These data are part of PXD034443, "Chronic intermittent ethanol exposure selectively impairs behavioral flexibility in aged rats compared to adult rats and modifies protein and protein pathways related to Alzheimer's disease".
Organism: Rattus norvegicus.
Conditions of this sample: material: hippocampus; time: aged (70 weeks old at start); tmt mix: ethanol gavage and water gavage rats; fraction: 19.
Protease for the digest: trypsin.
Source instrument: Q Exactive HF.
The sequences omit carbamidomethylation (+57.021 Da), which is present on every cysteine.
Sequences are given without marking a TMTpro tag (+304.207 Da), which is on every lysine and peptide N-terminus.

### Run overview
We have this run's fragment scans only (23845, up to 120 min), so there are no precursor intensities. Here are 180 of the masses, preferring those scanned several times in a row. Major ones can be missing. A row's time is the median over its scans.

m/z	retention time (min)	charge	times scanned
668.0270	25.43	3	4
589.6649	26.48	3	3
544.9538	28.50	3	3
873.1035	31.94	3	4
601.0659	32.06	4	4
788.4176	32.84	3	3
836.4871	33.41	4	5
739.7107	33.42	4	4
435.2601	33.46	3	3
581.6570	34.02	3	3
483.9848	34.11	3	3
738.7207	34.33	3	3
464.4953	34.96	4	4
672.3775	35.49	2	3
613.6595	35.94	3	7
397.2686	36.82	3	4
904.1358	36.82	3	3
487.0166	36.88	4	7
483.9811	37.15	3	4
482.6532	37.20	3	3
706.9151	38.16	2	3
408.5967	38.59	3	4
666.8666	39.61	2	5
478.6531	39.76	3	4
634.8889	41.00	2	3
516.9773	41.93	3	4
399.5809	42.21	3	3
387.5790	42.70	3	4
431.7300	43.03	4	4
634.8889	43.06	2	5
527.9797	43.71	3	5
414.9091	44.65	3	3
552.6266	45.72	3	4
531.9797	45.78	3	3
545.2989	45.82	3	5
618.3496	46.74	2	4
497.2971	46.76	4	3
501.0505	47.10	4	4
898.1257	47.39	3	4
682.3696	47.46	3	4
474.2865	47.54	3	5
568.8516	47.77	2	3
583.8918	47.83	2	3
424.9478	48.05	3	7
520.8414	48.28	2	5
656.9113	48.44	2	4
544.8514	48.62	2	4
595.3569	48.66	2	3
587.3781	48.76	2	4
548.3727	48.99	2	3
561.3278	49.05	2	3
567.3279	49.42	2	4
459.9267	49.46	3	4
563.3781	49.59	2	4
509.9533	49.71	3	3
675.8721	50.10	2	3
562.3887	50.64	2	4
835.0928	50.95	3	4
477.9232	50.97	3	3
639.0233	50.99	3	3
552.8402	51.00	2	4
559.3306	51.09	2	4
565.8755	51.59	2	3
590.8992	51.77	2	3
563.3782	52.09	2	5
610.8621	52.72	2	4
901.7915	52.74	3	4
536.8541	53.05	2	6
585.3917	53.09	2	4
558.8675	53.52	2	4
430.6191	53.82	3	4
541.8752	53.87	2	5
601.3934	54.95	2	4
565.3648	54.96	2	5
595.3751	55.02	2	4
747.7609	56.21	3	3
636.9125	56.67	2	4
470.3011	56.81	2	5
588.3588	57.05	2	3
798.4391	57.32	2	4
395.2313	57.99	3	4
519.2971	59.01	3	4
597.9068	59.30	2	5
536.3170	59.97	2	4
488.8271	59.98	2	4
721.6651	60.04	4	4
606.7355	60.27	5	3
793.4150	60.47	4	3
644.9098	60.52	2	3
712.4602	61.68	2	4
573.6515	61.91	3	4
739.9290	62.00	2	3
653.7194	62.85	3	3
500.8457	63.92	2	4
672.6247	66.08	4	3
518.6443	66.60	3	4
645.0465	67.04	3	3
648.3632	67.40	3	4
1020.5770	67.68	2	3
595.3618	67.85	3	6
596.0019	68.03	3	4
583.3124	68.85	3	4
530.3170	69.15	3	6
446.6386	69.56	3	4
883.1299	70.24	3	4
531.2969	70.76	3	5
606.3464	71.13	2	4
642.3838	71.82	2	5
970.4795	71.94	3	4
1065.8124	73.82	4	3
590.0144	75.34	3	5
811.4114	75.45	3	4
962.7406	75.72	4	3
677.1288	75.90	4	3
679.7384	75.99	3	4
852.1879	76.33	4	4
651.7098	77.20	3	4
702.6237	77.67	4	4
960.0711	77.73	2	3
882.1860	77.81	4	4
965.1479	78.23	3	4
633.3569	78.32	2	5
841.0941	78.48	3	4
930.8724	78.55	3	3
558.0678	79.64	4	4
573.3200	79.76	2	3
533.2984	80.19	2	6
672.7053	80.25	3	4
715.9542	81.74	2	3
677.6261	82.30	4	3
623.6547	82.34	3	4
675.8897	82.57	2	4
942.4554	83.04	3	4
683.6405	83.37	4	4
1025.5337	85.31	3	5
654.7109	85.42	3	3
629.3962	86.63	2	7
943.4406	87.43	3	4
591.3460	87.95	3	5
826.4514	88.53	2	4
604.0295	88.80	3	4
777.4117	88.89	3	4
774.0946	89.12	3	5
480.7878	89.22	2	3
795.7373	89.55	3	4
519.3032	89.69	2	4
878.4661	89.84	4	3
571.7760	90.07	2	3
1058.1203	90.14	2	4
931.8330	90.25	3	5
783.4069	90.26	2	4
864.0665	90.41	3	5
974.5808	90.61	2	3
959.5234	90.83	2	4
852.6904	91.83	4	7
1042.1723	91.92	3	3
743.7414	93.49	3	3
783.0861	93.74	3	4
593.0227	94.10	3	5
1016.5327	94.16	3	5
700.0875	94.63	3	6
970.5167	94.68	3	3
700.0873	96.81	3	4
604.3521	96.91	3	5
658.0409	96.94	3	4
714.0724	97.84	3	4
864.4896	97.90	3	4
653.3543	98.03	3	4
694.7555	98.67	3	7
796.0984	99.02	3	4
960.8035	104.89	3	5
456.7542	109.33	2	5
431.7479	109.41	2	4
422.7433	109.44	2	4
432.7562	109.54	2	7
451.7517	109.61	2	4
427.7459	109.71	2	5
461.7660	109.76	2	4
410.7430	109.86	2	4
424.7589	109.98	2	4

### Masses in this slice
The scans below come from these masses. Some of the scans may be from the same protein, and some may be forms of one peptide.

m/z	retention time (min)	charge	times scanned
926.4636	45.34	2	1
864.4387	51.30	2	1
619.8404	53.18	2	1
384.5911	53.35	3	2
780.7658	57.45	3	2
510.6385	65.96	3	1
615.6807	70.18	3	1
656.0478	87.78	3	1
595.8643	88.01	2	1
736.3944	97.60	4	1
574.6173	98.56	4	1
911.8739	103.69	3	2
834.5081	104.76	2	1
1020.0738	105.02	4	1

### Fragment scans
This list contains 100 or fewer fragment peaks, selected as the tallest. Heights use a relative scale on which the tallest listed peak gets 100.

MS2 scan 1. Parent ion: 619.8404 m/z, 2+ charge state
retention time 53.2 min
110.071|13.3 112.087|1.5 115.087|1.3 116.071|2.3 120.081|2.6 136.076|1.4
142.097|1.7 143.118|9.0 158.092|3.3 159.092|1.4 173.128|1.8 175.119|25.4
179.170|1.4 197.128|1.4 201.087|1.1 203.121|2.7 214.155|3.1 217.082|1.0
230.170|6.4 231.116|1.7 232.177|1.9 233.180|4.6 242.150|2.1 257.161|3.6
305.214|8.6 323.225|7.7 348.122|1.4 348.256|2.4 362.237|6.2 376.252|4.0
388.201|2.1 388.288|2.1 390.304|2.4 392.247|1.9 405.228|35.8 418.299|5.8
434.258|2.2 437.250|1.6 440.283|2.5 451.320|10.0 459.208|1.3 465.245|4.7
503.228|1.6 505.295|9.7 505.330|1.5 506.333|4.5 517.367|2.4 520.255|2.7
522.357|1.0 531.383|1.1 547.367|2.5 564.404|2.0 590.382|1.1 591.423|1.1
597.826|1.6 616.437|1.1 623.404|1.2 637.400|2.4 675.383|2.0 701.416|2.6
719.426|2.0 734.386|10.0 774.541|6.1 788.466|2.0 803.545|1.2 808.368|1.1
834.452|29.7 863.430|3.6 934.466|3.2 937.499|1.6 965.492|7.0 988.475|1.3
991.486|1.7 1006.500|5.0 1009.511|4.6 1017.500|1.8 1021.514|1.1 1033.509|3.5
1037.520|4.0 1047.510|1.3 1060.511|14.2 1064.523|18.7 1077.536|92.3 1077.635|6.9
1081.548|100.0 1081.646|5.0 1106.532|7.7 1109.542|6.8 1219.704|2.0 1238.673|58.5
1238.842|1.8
Assignment: AEITDMVR
Confidence: 99%
Peaks accounted for: 175.119 is y1, 405.228 is y3, 520.255 is y4, 734.386 is y6, 863.430 is y7, 376.252 is b1, 505.295 is b2, 719.426 is b4, 834.452 is b5, 965.492 is b6, 158.092 is y1-17, 257.161 is y2-17, 388.201 is y3-17, 503.228 is y4-17, 701.416 is b4-18, 348.256 is a1, 590.382 is a3, 937.499 is a6, 1238.673 is parent, 348.122 is int. TDM, 459.208 is int. EITD, 112.087 is R-17 immonium, 305.214 is whole tag

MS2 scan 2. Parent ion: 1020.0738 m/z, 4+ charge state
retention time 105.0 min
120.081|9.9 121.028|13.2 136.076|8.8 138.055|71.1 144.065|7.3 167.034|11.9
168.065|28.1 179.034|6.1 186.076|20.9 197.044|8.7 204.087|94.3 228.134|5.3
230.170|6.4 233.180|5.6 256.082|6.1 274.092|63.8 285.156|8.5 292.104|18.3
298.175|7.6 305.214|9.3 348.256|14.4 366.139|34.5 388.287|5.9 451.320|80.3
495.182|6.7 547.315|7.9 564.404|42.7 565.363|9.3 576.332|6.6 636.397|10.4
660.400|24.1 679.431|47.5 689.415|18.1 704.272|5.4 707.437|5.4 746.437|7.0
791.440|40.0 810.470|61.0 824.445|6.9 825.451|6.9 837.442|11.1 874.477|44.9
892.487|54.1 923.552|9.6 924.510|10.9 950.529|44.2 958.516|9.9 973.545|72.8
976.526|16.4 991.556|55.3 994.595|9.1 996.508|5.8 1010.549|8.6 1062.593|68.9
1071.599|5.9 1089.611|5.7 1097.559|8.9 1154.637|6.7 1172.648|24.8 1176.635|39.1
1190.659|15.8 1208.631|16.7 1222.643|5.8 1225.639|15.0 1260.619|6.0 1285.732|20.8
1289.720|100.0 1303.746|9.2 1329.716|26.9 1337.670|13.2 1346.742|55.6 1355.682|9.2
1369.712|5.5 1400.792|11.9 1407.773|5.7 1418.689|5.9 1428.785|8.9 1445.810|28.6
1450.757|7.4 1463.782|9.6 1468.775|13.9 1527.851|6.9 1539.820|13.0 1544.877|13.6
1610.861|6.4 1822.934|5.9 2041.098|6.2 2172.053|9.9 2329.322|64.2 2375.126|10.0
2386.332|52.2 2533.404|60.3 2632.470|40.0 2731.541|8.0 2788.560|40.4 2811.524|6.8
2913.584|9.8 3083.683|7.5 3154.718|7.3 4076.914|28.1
Assignment: QNLMTVANLGVVFGPTLLRPQEETVAAIMDIK
Confidence: 99%
Peaks accounted for: 451.320 is y1, 564.404 is y2, 679.431 is y3, 810.470 is y4, 923.552 is y5, 994.595 is y6, 2386.332 is y19, 2533.404 is y20, 2632.470 is y21, 2731.541 is y22, 2788.560 is y23, 547.315 is b2, 660.400 is b3, 791.440 is b4, 892.487 is b5, 991.556 is b6, 1062.593 is b7, 1176.635 is b8, 1289.720 is b9, 1346.742 is b10, 1445.810 is b11, 1544.877 is b12, 2329.322 is b19, 2913.584 is b24, 3083.683 is b26, 3154.718 is b27, 874.477 is b5-18, 973.545 is b6-18, 1329.716 is b10-17, 1428.785 is b11-17, 1527.851 is b12-17, 228.134 is int. NL, 285.156 is int. VAN, 120.081 is F immonium, 305.214 is whole tag

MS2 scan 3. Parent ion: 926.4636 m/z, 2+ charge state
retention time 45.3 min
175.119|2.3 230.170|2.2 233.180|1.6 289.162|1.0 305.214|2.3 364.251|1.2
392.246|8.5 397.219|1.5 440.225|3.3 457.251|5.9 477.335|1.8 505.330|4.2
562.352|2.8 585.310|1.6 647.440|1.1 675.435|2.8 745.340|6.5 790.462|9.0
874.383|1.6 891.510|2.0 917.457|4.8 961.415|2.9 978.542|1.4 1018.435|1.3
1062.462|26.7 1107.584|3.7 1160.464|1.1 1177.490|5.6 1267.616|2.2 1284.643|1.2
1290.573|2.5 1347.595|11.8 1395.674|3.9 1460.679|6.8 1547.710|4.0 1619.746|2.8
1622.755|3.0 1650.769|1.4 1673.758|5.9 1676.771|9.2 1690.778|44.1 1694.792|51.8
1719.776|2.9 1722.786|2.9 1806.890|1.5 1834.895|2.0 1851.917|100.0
Assignment: SIGLDTSECQPAGGR
Confidence: 99%
Peaks accounted for: 175.119 is y1, 289.162 is y3, 457.251 is y5, 585.310 is y6, 745.340 is y7, 874.383 is y8, 961.415 is y9, 1062.462 is y10, 1177.490 is y11, 1290.573 is y12, 1347.595 is y13, 1460.679 is y14, 392.246 is b1, 505.330 is b2, 562.352 is b3, 675.435 is b4, 790.462 is b5, 891.510 is b6, 978.542 is b7, 1107.584 is b8, 1267.616 is b9, 1395.674 is b10, 440.225 is y5-17, 1160.464 is y11-17, 364.251 is a1, 477.335 is a2, 647.440 is a4, 917.457 is parent-18^2+, 1851.917 is parent, 305.214 is whole tag

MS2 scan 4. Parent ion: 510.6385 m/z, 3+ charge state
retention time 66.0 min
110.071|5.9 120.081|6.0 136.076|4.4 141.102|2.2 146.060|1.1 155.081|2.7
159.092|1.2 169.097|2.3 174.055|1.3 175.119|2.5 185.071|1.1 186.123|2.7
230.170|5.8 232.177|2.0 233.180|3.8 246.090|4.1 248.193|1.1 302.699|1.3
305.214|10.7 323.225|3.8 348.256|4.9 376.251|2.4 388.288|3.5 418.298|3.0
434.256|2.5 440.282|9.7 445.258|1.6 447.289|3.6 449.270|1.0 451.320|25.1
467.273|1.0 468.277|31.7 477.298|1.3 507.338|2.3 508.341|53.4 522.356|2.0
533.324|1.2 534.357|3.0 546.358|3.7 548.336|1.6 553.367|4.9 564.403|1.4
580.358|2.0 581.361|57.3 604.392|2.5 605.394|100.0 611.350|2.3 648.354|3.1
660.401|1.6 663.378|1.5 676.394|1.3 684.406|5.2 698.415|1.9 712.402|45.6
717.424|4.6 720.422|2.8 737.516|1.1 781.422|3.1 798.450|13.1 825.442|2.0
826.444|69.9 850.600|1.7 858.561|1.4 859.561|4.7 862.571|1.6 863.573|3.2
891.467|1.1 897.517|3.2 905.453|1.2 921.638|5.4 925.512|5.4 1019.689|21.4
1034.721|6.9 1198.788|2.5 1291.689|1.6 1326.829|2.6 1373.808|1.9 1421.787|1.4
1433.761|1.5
Assignment: YLMNVPGK
Confidence: 99%
Peaks accounted for: 451.320 is y1, 508.341 is y2, 605.394 is y3, 468.277 is b1, 581.361 is b2, 712.402 is b3, 826.444 is b4, 925.512 is b5, 440.282 is a1, 553.367 is a2, 684.406 is a3, 798.450 is a4, 897.517 is a5, 155.081 is int. PG, 246.090 is int. MN, 136.076 is Y immonium, 305.214 is whole tag

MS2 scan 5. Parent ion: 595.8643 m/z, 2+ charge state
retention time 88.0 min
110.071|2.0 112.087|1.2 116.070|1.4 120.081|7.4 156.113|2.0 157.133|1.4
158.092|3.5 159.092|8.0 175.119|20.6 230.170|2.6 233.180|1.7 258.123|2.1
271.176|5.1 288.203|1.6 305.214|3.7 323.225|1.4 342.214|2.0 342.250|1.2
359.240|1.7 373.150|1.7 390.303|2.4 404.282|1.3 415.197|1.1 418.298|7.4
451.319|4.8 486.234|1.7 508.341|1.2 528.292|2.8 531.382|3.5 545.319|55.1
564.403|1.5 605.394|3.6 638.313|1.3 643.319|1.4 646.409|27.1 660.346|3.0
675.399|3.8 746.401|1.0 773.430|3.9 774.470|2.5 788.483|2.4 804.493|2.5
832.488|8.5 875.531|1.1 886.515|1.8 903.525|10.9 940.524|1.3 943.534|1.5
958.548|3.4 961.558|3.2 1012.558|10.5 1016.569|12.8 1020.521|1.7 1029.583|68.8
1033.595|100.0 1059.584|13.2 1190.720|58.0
Assignment: LLDWALR
Confidence: 99%
Peaks accounted for: 175.119 is y1, 288.203 is y2, 359.240 is y3, 545.319 is y4, 660.346 is y5, 773.430 is y6, 418.298 is b1, 531.382 is b2, 646.409 is b3, 832.488 is b4, 903.525 is b5, 158.092 is y1-17, 271.176 is y2-17, 342.214 is y3-17, 528.292 is y4-17, 643.319 is y5-17, 390.303 is a1, 804.493 is a4, 875.531 is a5, 1190.720 is parent, 373.150 is int. DWA, 415.197 is int. LDW, 486.234 is int. LDWA, 112.087 is R-17 immonium, 159.092 is W immonium, 305.214 is whole tag

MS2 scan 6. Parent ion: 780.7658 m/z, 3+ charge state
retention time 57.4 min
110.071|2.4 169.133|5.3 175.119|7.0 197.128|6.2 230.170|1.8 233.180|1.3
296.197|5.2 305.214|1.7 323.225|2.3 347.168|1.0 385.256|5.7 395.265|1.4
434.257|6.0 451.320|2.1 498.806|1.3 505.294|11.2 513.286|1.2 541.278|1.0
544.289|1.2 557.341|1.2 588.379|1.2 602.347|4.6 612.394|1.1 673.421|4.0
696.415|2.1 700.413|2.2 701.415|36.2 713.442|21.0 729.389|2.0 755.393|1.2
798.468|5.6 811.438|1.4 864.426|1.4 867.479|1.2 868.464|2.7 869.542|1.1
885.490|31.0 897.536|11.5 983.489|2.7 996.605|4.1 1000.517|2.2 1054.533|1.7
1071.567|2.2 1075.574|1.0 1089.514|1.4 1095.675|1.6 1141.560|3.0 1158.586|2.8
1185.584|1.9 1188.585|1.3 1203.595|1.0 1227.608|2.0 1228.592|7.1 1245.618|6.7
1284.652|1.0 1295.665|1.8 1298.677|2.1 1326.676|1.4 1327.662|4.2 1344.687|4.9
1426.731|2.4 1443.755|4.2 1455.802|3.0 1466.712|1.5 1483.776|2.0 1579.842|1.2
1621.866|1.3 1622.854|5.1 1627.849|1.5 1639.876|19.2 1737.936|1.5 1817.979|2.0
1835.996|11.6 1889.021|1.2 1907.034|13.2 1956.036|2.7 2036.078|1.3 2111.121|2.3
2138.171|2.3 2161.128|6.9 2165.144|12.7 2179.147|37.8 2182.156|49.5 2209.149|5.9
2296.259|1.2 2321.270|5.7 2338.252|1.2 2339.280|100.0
Assignment: EAPVPVVVSSADGDTARPLR
Confidence: 99%
Peaks accounted for: 175.119 is y1, 385.256 is y3, 612.394 is y5, 713.442 is y6, 885.490 is y8, 1000.517 is y9, 1158.586 is y11, 1245.618 is y12, 1344.687 is y13, 1443.755 is y14, 1639.876 is y16, 1835.996 is y18, 1907.034 is y19, 434.257 is b1, 505.294 is b2, 602.347 is b3, 701.415 is b4, 798.468 is b5, 897.536 is b6, 996.605 is b7, 1095.675 is b8, 1455.802 is b12, 1627.849 is b14, 1956.036 is b17, 696.415 is y6-17, 811.438 is y7-17, 867.479 is y8-18, 868.464 is y8-17, 983.489 is y9-17, 1054.533 is y10-17, 1141.560 is y11-17, 1227.608 is y12-18, 1228.592 is y12-17, 1326.676 is y13-18, 1327.662 is y13-17, 1426.731 is y14-17, 1621.866 is y16-18, 1622.854 is y16-17, 1817.979 is y18-18, 1889.021 is y19-18, 2036.078 is b18-17, 673.421 is a4, 869.542 is a6, 169.133 is int. PV-28, 197.128 is int. PV, 296.197 is int. VPV, 395.265 is int. VPVV, 305.214 is whole tag

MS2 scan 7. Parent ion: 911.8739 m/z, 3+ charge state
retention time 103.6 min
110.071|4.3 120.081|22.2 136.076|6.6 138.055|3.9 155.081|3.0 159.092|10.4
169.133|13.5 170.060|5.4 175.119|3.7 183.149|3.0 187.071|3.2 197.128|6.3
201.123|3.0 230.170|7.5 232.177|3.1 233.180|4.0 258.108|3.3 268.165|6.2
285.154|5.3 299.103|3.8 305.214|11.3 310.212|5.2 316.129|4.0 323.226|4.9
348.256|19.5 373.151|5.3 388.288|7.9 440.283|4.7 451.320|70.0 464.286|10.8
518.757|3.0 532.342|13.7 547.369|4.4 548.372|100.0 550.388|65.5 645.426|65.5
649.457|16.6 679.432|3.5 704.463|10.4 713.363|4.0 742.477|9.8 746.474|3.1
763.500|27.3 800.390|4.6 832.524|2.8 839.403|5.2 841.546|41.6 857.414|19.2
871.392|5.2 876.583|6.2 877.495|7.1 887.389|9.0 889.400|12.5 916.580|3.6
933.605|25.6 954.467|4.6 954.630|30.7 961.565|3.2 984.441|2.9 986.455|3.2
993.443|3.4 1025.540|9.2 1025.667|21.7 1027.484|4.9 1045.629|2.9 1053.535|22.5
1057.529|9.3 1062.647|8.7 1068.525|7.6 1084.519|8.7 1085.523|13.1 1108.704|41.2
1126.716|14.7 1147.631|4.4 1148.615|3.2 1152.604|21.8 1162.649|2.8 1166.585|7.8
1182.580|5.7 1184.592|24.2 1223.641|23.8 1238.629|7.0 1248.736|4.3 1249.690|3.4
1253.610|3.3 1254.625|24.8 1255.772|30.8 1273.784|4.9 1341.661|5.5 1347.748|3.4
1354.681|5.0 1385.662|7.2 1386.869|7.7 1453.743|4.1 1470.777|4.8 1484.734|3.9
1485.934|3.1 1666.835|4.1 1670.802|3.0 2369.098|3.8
Assignment: GAVIPVLATFIVTGEEQGVPK
Confidence: 99%
Peaks accounted for: 451.320 is y1, 548.372 is y2, 704.463 is y4, 832.524 is y5, 961.565 is y6, 1147.631 is y8, 1347.748 is y10, 532.342 is b3, 645.426 is b4, 742.477 is b5, 841.546 is b6, 954.630 is b7, 1025.667 is b8, 1126.716 is b9, 1273.784 is b10, 1386.869 is b11, 1485.934 is b12, 1108.704 is b9-18, 1255.772 is b10-18, 169.133 is int. PV-28, 187.071 is int. GE, 197.128 is int. PV, 201.123 is int. VT, 258.108 is int. EQ, 285.154 is int. QGV, 310.212 is int. VIP, 120.081 is F immonium, 305.214 is whole tag

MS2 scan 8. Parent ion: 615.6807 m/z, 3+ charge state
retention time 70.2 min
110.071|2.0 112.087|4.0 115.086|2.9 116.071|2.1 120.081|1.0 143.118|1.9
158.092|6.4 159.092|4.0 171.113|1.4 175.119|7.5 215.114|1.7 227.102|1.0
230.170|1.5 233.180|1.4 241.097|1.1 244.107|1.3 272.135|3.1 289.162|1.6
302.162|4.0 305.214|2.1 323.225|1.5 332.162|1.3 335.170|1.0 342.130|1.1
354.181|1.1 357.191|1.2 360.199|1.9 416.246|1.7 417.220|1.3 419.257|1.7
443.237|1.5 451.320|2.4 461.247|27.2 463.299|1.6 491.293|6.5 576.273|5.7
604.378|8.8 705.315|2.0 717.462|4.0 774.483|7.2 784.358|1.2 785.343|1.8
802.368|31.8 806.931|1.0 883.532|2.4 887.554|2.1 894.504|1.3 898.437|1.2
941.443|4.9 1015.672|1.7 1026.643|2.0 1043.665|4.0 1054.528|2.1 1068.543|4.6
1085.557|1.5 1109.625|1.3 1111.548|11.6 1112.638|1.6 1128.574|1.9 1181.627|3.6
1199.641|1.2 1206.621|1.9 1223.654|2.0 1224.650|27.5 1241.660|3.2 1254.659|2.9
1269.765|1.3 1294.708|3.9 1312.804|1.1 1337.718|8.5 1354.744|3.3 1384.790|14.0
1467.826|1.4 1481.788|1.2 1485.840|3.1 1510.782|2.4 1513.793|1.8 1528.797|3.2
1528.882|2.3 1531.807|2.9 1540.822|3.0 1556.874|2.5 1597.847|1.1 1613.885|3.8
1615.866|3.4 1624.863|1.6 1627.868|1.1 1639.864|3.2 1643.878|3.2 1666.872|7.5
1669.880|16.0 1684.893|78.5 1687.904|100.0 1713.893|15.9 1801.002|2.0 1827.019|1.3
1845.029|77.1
Assignment: WLLGLRPEDTAGGR
Confidence: 99%
Peaks accounted for: 175.119 is y1, 289.162 is y3, 360.199 is y4, 461.247 is y5, 576.273 is y6, 705.315 is y7, 802.368 is y8, 1128.574 is y11, 1241.660 is y12, 1354.744 is y13, 491.293 is b1, 604.378 is b2, 717.462 is b3, 774.483 is b4, 1043.665 is b6, 1269.765 is b8, 1384.790 is b9, 1485.840 is b10, 1556.874 is b11, 1613.885 is b12, 158.092 is y1-17, 215.114 is y2-17, 272.135 is y3-17, 443.237 is y5-18, 784.358 is y8-18, 785.343 is y8-17, 941.443 is y9-17, 1054.528 is y10-17, 1111.548 is y11-17, 1223.654 is y12-18, 1337.718 is y13-17, 1026.643 is b6-17, 1467.826 is b10-18, 463.299 is a1, 1015.672 is a6, 1528.882 is a11, 1845.029 is parent, 342.130 is int. PED, 112.087 is R-17 immonium, 159.092 is W immonium, 305.214 is whole tag

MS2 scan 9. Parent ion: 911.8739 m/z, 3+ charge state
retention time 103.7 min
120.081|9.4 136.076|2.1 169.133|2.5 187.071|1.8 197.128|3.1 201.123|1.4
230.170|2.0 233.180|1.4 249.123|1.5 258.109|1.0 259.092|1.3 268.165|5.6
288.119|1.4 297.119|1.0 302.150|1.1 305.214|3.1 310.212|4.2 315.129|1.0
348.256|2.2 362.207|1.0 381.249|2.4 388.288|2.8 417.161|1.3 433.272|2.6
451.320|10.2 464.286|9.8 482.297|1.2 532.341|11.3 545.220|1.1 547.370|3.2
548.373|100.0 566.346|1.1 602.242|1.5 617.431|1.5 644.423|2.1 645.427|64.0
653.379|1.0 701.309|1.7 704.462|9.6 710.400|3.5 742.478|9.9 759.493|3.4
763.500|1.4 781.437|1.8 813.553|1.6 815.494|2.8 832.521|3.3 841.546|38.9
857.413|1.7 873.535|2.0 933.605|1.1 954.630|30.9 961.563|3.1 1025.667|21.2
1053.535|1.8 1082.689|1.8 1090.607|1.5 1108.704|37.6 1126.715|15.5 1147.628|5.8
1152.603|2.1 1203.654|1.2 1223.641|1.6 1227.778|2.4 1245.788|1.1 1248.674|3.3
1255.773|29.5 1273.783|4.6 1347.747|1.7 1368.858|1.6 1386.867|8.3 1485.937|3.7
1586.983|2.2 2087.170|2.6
Same precursor as scan 7 and at about the same time. The peaks in common include scan 7's b12, y1, y2, y4, y5, y6, y8 and y10.
Assignment: GAVIPVLATFIVTGEEQGVPK
Confidence: 99%
Peaks accounted for: 451.320 is y1, 548.373 is y2, 704.462 is y4, 832.521 is y5, 961.563 is y6, 1090.607 is y7, 1147.628 is y8, 1248.674 is y9, 1347.747 is y10, 433.272 is b2, 532.341 is b3, 645.427 is b4, 742.478 is b5, 841.546 is b6, 954.630 is b7, 1025.667 is b8, 1126.715 is b9, 1273.783 is b10, 1386.867 is b11, 1485.937 is b12, 1586.983 is b13, 2087.170 is b18, 815.494 is y5-17, 1108.704 is b9-18, 1255.773 is b10-18, 1368.858 is b11-18, 617.431 is a4, 813.553 is a6, 1245.788 is a10, 169.133 is int. PV-28, 187.071 is int. GE, 197.128 is int. PV, 201.123 is int. VT, 249.123 is int. TF, 258.109 is int. EQ, 259.092 is int. EE, 288.119 is int. TGE, 297.119 is int. EQG-18, 310.212 is int. VIP, 315.129 is int. EQG, 362.207 is int. TFI, 381.249 is int. AVIP, 417.161 is int. TGEE, 482.297 is int. PVLAT, 120.081 is F immonium, 305.214 is whole tag

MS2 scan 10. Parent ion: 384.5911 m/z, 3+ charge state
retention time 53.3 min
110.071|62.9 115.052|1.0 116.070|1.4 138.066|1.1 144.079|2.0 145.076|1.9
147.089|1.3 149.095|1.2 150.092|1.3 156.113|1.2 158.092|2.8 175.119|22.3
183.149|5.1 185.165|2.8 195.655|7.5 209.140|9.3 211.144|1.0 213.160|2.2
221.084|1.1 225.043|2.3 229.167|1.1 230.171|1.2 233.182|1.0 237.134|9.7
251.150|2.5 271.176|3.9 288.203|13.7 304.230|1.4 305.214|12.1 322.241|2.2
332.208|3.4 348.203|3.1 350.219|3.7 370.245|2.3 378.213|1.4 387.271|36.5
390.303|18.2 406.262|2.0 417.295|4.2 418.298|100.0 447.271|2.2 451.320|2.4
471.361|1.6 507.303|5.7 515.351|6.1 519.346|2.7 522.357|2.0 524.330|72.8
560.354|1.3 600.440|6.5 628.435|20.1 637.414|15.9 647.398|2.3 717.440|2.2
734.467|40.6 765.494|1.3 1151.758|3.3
Assignment: IPLHVLR
Confidence: 99%
Peaks accounted for: 175.119 is y1, 288.203 is y2, 387.271 is y3, 524.330 is y4, 637.414 is y5, 734.467 is y6, 418.298 is b1, 515.351 is b2, 628.435 is b3, 765.494 is b4, 158.092 is y1-17, 271.176 is y2-17, 370.245 is y3-17, 507.303 is y4-17, 717.440 is y6-17, 390.303 is a1, 600.440 is a3, 1151.758 is parent, 183.149 is int. PL-28, 185.165 is int. VL-28, 209.140 is int. HV-28, 211.144 is int. PL, 213.160 is int. VL, 237.134 is int. HV, 251.150 is int. LH, 348.203 is int. PLH, 350.219 is int. LHV, 447.271 is int. PLHV, 560.354 is int. PLHVL, 110.071 is H immonium, 305.214 is whole tag

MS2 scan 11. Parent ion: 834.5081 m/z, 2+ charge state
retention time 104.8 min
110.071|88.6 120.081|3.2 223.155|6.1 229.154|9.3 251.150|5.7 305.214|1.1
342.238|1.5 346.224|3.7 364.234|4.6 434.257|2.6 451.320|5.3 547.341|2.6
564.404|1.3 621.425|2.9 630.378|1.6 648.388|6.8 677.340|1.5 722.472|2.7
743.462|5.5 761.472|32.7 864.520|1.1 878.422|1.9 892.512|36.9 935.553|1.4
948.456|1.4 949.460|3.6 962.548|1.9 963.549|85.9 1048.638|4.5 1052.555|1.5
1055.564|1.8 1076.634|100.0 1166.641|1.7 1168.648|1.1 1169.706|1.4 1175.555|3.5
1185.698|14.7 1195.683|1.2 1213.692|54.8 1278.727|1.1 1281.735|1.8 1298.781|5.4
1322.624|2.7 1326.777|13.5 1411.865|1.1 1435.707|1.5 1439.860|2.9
Assignment: ELTLMALHIIPL
Confidence: 99%
Peaks accounted for: 229.154 is y2, 342.238 is y3, 434.257 is b1, 547.341 is b2, 648.388 is b3, 761.472 is b4, 892.512 is b5, 963.549 is b6, 1076.634 is b7, 1213.692 is b8, 1326.777 is b9, 1439.860 is b10, 630.378 is b3-18, 743.462 is b4-18, 1195.683 is b8-18, 864.520 is a5, 935.553 is a6, 1048.638 is a7, 1185.698 is a8, 1298.781 is a9, 1411.865 is a10, 223.155 is int. LH-28, 251.150 is int. LH, 364.234 is int. LHI, 110.071 is H immonium, 305.214 is whole tag

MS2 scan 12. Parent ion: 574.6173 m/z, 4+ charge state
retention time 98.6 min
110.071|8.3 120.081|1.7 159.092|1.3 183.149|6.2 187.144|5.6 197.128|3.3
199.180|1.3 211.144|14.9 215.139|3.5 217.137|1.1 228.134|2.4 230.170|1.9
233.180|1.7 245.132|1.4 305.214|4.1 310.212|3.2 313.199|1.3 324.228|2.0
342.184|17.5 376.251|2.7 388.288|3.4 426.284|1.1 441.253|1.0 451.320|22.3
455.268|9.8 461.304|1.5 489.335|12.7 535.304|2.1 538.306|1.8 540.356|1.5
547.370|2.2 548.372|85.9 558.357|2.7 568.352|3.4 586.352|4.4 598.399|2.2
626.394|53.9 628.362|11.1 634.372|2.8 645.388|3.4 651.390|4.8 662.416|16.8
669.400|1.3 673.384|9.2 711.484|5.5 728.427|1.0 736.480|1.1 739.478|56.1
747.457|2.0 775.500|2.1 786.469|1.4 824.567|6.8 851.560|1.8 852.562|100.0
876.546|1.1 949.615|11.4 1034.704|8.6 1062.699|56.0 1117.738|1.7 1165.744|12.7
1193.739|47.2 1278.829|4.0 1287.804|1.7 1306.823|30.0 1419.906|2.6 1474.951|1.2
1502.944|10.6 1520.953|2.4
Assignment: ALHIIPLMLLTINPK
Confidence: 99%
Peaks accounted for: 451.320 is y1, 548.372 is y2, 662.416 is y3, 775.500 is y4, 876.546 is y5, 376.251 is b1, 489.335 is b2, 626.394 is b3, 739.478 is b4, 852.562 is b5, 949.615 is b6, 1062.699 is b7, 1193.739 is b8, 1306.823 is b9, 1419.906 is b10, 1520.953 is b11, 645.388 is y3-17, 1502.944 is b11-18, 598.399 is a3, 711.484 is a4, 824.567 is a5, 1034.704 is a7, 1165.744 is a8, 1278.829 is a9, 183.149 is int. IP-28, 187.144 is int. LT-28, 197.128 is int. LT-18, 211.144 is int. IP, 215.139 is int. LT, 217.137 is int. LM-28, 228.134 is int. IN, 245.132 is int. LM, 324.228 is int. IIP, 342.184 is int. PLM, 455.268 is int. IPLM, 568.352 is int. PLMLL, 669.400 is int. PLMLLT, 110.071 is H immonium, 305.214 is whole tag

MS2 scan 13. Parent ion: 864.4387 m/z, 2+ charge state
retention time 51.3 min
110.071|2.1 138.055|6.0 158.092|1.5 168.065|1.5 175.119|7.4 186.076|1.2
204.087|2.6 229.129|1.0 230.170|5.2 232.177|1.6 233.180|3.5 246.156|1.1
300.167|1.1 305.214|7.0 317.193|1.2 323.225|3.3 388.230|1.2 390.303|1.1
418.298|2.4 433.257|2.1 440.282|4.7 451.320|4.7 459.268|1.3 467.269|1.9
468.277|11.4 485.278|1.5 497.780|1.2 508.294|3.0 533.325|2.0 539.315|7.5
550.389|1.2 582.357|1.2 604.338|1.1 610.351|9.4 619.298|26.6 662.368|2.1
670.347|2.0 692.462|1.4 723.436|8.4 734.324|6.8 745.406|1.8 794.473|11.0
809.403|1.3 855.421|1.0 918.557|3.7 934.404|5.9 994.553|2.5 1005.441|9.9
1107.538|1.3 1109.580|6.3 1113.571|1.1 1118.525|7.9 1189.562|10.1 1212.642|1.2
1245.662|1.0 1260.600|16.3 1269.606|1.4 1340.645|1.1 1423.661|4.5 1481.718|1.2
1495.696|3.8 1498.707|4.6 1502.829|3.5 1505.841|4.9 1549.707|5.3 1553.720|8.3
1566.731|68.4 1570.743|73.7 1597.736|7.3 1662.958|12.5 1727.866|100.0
Assignment: YAALAAEDCAAAAR
Confidence: 99%
Peaks accounted for: 175.119 is y1, 246.156 is y2, 317.193 is y3, 388.230 is y4, 459.268 is y5, 619.298 is y6, 734.324 is y7, 934.404 is y9, 1005.441 is y10, 1118.525 is y11, 1189.562 is y12, 1260.600 is y13, 468.277 is b1, 539.315 is b2, 610.351 is b3, 723.436 is b4, 794.473 is b5, 994.553 is b7, 1109.580 is b8, 1269.606 is b9, 1340.645 is b10, 158.092 is y1-17, 229.129 is y2-17, 300.167 is y3-17, 440.282 is a1, 582.357 is a3, 1727.866 is parent, 305.214 is whole tag

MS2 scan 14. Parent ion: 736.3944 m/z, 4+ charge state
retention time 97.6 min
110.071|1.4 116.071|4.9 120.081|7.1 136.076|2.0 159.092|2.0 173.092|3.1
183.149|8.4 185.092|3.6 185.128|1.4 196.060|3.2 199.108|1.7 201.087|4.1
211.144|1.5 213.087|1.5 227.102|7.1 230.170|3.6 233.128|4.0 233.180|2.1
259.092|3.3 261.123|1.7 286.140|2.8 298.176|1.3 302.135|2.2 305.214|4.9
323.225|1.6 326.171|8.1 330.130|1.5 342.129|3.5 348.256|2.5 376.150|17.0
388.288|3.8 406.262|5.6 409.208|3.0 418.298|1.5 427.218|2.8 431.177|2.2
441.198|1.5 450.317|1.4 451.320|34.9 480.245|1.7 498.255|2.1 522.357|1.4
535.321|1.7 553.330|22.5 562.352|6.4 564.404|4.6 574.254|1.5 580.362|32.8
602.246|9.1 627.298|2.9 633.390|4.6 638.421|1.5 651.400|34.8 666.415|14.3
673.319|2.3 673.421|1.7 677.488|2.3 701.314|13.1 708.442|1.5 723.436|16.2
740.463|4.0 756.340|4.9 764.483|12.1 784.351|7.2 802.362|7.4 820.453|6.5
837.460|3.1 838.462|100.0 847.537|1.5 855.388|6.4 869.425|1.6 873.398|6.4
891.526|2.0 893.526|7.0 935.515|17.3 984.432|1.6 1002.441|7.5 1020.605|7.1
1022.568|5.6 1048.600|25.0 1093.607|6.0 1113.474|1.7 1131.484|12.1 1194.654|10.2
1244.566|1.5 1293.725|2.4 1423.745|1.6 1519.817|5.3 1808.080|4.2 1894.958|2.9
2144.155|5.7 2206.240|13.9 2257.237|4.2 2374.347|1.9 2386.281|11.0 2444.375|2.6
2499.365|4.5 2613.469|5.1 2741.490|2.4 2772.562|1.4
Assignment: TFLGDPIPYDPEVTAEELAEK
Confidence: 99%
Peaks accounted for: 451.320 is y1, 580.362 is y2, 651.400 is y3, 764.483 is y4, 893.526 is y5, 1022.568 is y6, 1093.607 is y7, 1194.654 is y8, 1293.725 is y9, 1519.817 is y11, 1894.958 is y14, 406.262 is b1, 553.330 is b2, 666.415 is b3, 723.436 is b4, 838.462 is b5, 935.515 is b6, 1048.600 is b7, 1423.745 is b10, 562.352 is y2-18, 633.390 is y3-18, 535.321 is b2-18, 820.453 is b5-18, 638.421 is a3, 1020.605 is a7, 173.092 is int. TA, 183.149 is int. PI-28, 185.092 is int. DP-28, 185.128 is int. LA, 199.108 is int. PE-28, 201.087 is int. AE, 211.144 is int. PI, 213.087 is int. DP, 227.102 is int. PE, 233.128 is int. PY-28, 259.092 is int. EE, 261.123 is int. PY, 286.140 is int. LGD, 302.135 is int. TAE, 326.171 is int. DPI, 330.130 is int. AEE, 342.129 is int. DPE, 376.150 is int. PYD, 427.218 is int. PEVT, 431.177 is int. TAEE, 441.198 is int. DPEV, 498.255 is int. PEVTA, 602.246 is int. PYDPE, 627.298 is int. PEVTAE, 701.314 is int. PYDPEV, 120.081 is F immonium, 136.076 is Y immonium, 305.214 is whole tag

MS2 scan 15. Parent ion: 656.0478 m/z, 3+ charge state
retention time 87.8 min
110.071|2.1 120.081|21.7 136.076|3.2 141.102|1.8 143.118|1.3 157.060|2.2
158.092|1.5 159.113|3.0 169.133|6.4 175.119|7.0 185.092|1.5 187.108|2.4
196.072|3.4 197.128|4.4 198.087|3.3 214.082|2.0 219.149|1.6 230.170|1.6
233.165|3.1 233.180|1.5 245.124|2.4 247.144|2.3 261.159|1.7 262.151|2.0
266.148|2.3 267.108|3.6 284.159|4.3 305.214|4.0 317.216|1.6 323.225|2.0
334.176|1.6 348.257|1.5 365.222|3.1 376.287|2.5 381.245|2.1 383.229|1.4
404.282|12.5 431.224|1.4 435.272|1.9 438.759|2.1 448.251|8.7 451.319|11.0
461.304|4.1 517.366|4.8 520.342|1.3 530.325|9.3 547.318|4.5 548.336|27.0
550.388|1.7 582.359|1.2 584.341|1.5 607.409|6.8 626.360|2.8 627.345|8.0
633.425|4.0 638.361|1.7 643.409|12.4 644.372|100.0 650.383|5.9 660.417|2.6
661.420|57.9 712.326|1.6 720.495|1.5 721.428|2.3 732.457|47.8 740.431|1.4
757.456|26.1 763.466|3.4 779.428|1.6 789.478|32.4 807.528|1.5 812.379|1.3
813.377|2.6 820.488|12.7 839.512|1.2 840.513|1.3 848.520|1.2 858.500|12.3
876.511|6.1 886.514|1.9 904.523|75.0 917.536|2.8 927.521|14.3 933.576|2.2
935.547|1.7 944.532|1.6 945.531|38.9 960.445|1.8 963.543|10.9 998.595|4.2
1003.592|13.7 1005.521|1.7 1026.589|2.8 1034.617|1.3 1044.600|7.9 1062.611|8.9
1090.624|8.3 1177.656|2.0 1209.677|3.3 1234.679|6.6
Assignment: VGSLAGSSVFLPVSVSR
Confidence: 99%
Peaks accounted for: 175.119 is y1, 262.151 is y2, 448.251 is y4, 547.318 is y5, 644.372 is y6, 757.456 is y7, 904.523 is y8, 1003.592 is y9, 1090.624 is y10, 1177.656 is y11, 1234.679 is y12, 404.282 is b1, 461.304 is b2, 548.336 is b3, 661.420 is b4, 732.457 is b5, 789.478 is b6, 876.511 is b7, 963.543 is b8, 1062.611 is b9, 1209.677 is b10, 158.092 is y1-17, 245.124 is y2-17, 431.224 is y4-17, 626.360 is y6-18, 627.345 is y6-17, 740.431 is y7-17, 886.514 is y8-18, 530.325 is b3-18, 643.409 is b4-18, 858.500 is b7-18, 945.531 is b8-18, 1044.600 is b9-18, 376.287 is a1, 520.342 is a3, 633.425 is a4, 848.520 is a7, 935.547 is a8, 1034.617 is a9, 159.113 is int. SV-28, 169.133 is int. PV-28, 187.108 is int. SV, 197.128 is int. PV, 219.149 is int. VF-28, 233.165 is int. FL-28, 247.144 is int. VF, 261.159 is int. FL, 266.148 is int. PVS-18, 284.159 is int. PVS, 334.176 is int. SVF, 383.229 is int. PVSV, 120.081 is F immonium, 305.214 is whole tag

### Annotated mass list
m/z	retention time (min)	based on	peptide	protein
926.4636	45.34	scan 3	SIGLDTSECQPAGGR	Rftn2
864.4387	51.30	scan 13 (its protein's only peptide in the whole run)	YAALAAEDCAAAAR	Fbxl17 (rests on one peptide)
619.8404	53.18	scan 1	AEITDMVR	Inpp5b
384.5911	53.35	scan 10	IPLHVLR	Rasa3
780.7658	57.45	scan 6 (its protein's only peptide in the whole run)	EAPVPVVVSSADGDTARPLR	Lmtk3 (rests on one peptide)
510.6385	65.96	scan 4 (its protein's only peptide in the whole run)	YLMNVPGK	Fam234a (rests on one peptide)
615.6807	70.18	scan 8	WLLGLRPEDTAGGR	Cnnm1
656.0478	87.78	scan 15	VGSLAGSSVFLPVSVSR	Cnnm1
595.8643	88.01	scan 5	LLDWALR	Cnnm1
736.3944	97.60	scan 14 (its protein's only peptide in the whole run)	TFLGDPIPYDPEVTAEELAEK	Tmem68 (rests on one peptide)
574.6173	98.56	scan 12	ALHIIPLMLLTINPK	Mt-nd4
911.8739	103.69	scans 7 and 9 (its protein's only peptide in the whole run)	GAVIPVLATFIVTGEEQGVPK	Mmut (rests on one peptide)
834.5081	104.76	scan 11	ELTLMALHIIPL	Mt-nd4
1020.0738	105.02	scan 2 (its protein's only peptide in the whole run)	QNLMTVANLGVVFGPTLLRPQEETVAAIMDIK	Arhgap26 (rests on one peptide)

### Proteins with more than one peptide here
- Scans 5, 8 and 15: 3 peptides of Metal transporter (Cnnm1, A0A8I6G7K3). These scans cover residues 41-54, 379-385 and 716-732 of its 970 residues.
- Scans 11 and 12: 2 peptides of NADH-ubiquinone oxidoreductase chain 4 (Mt-nd4, P05508). These scans cover residues 433-452 of its 459 residues.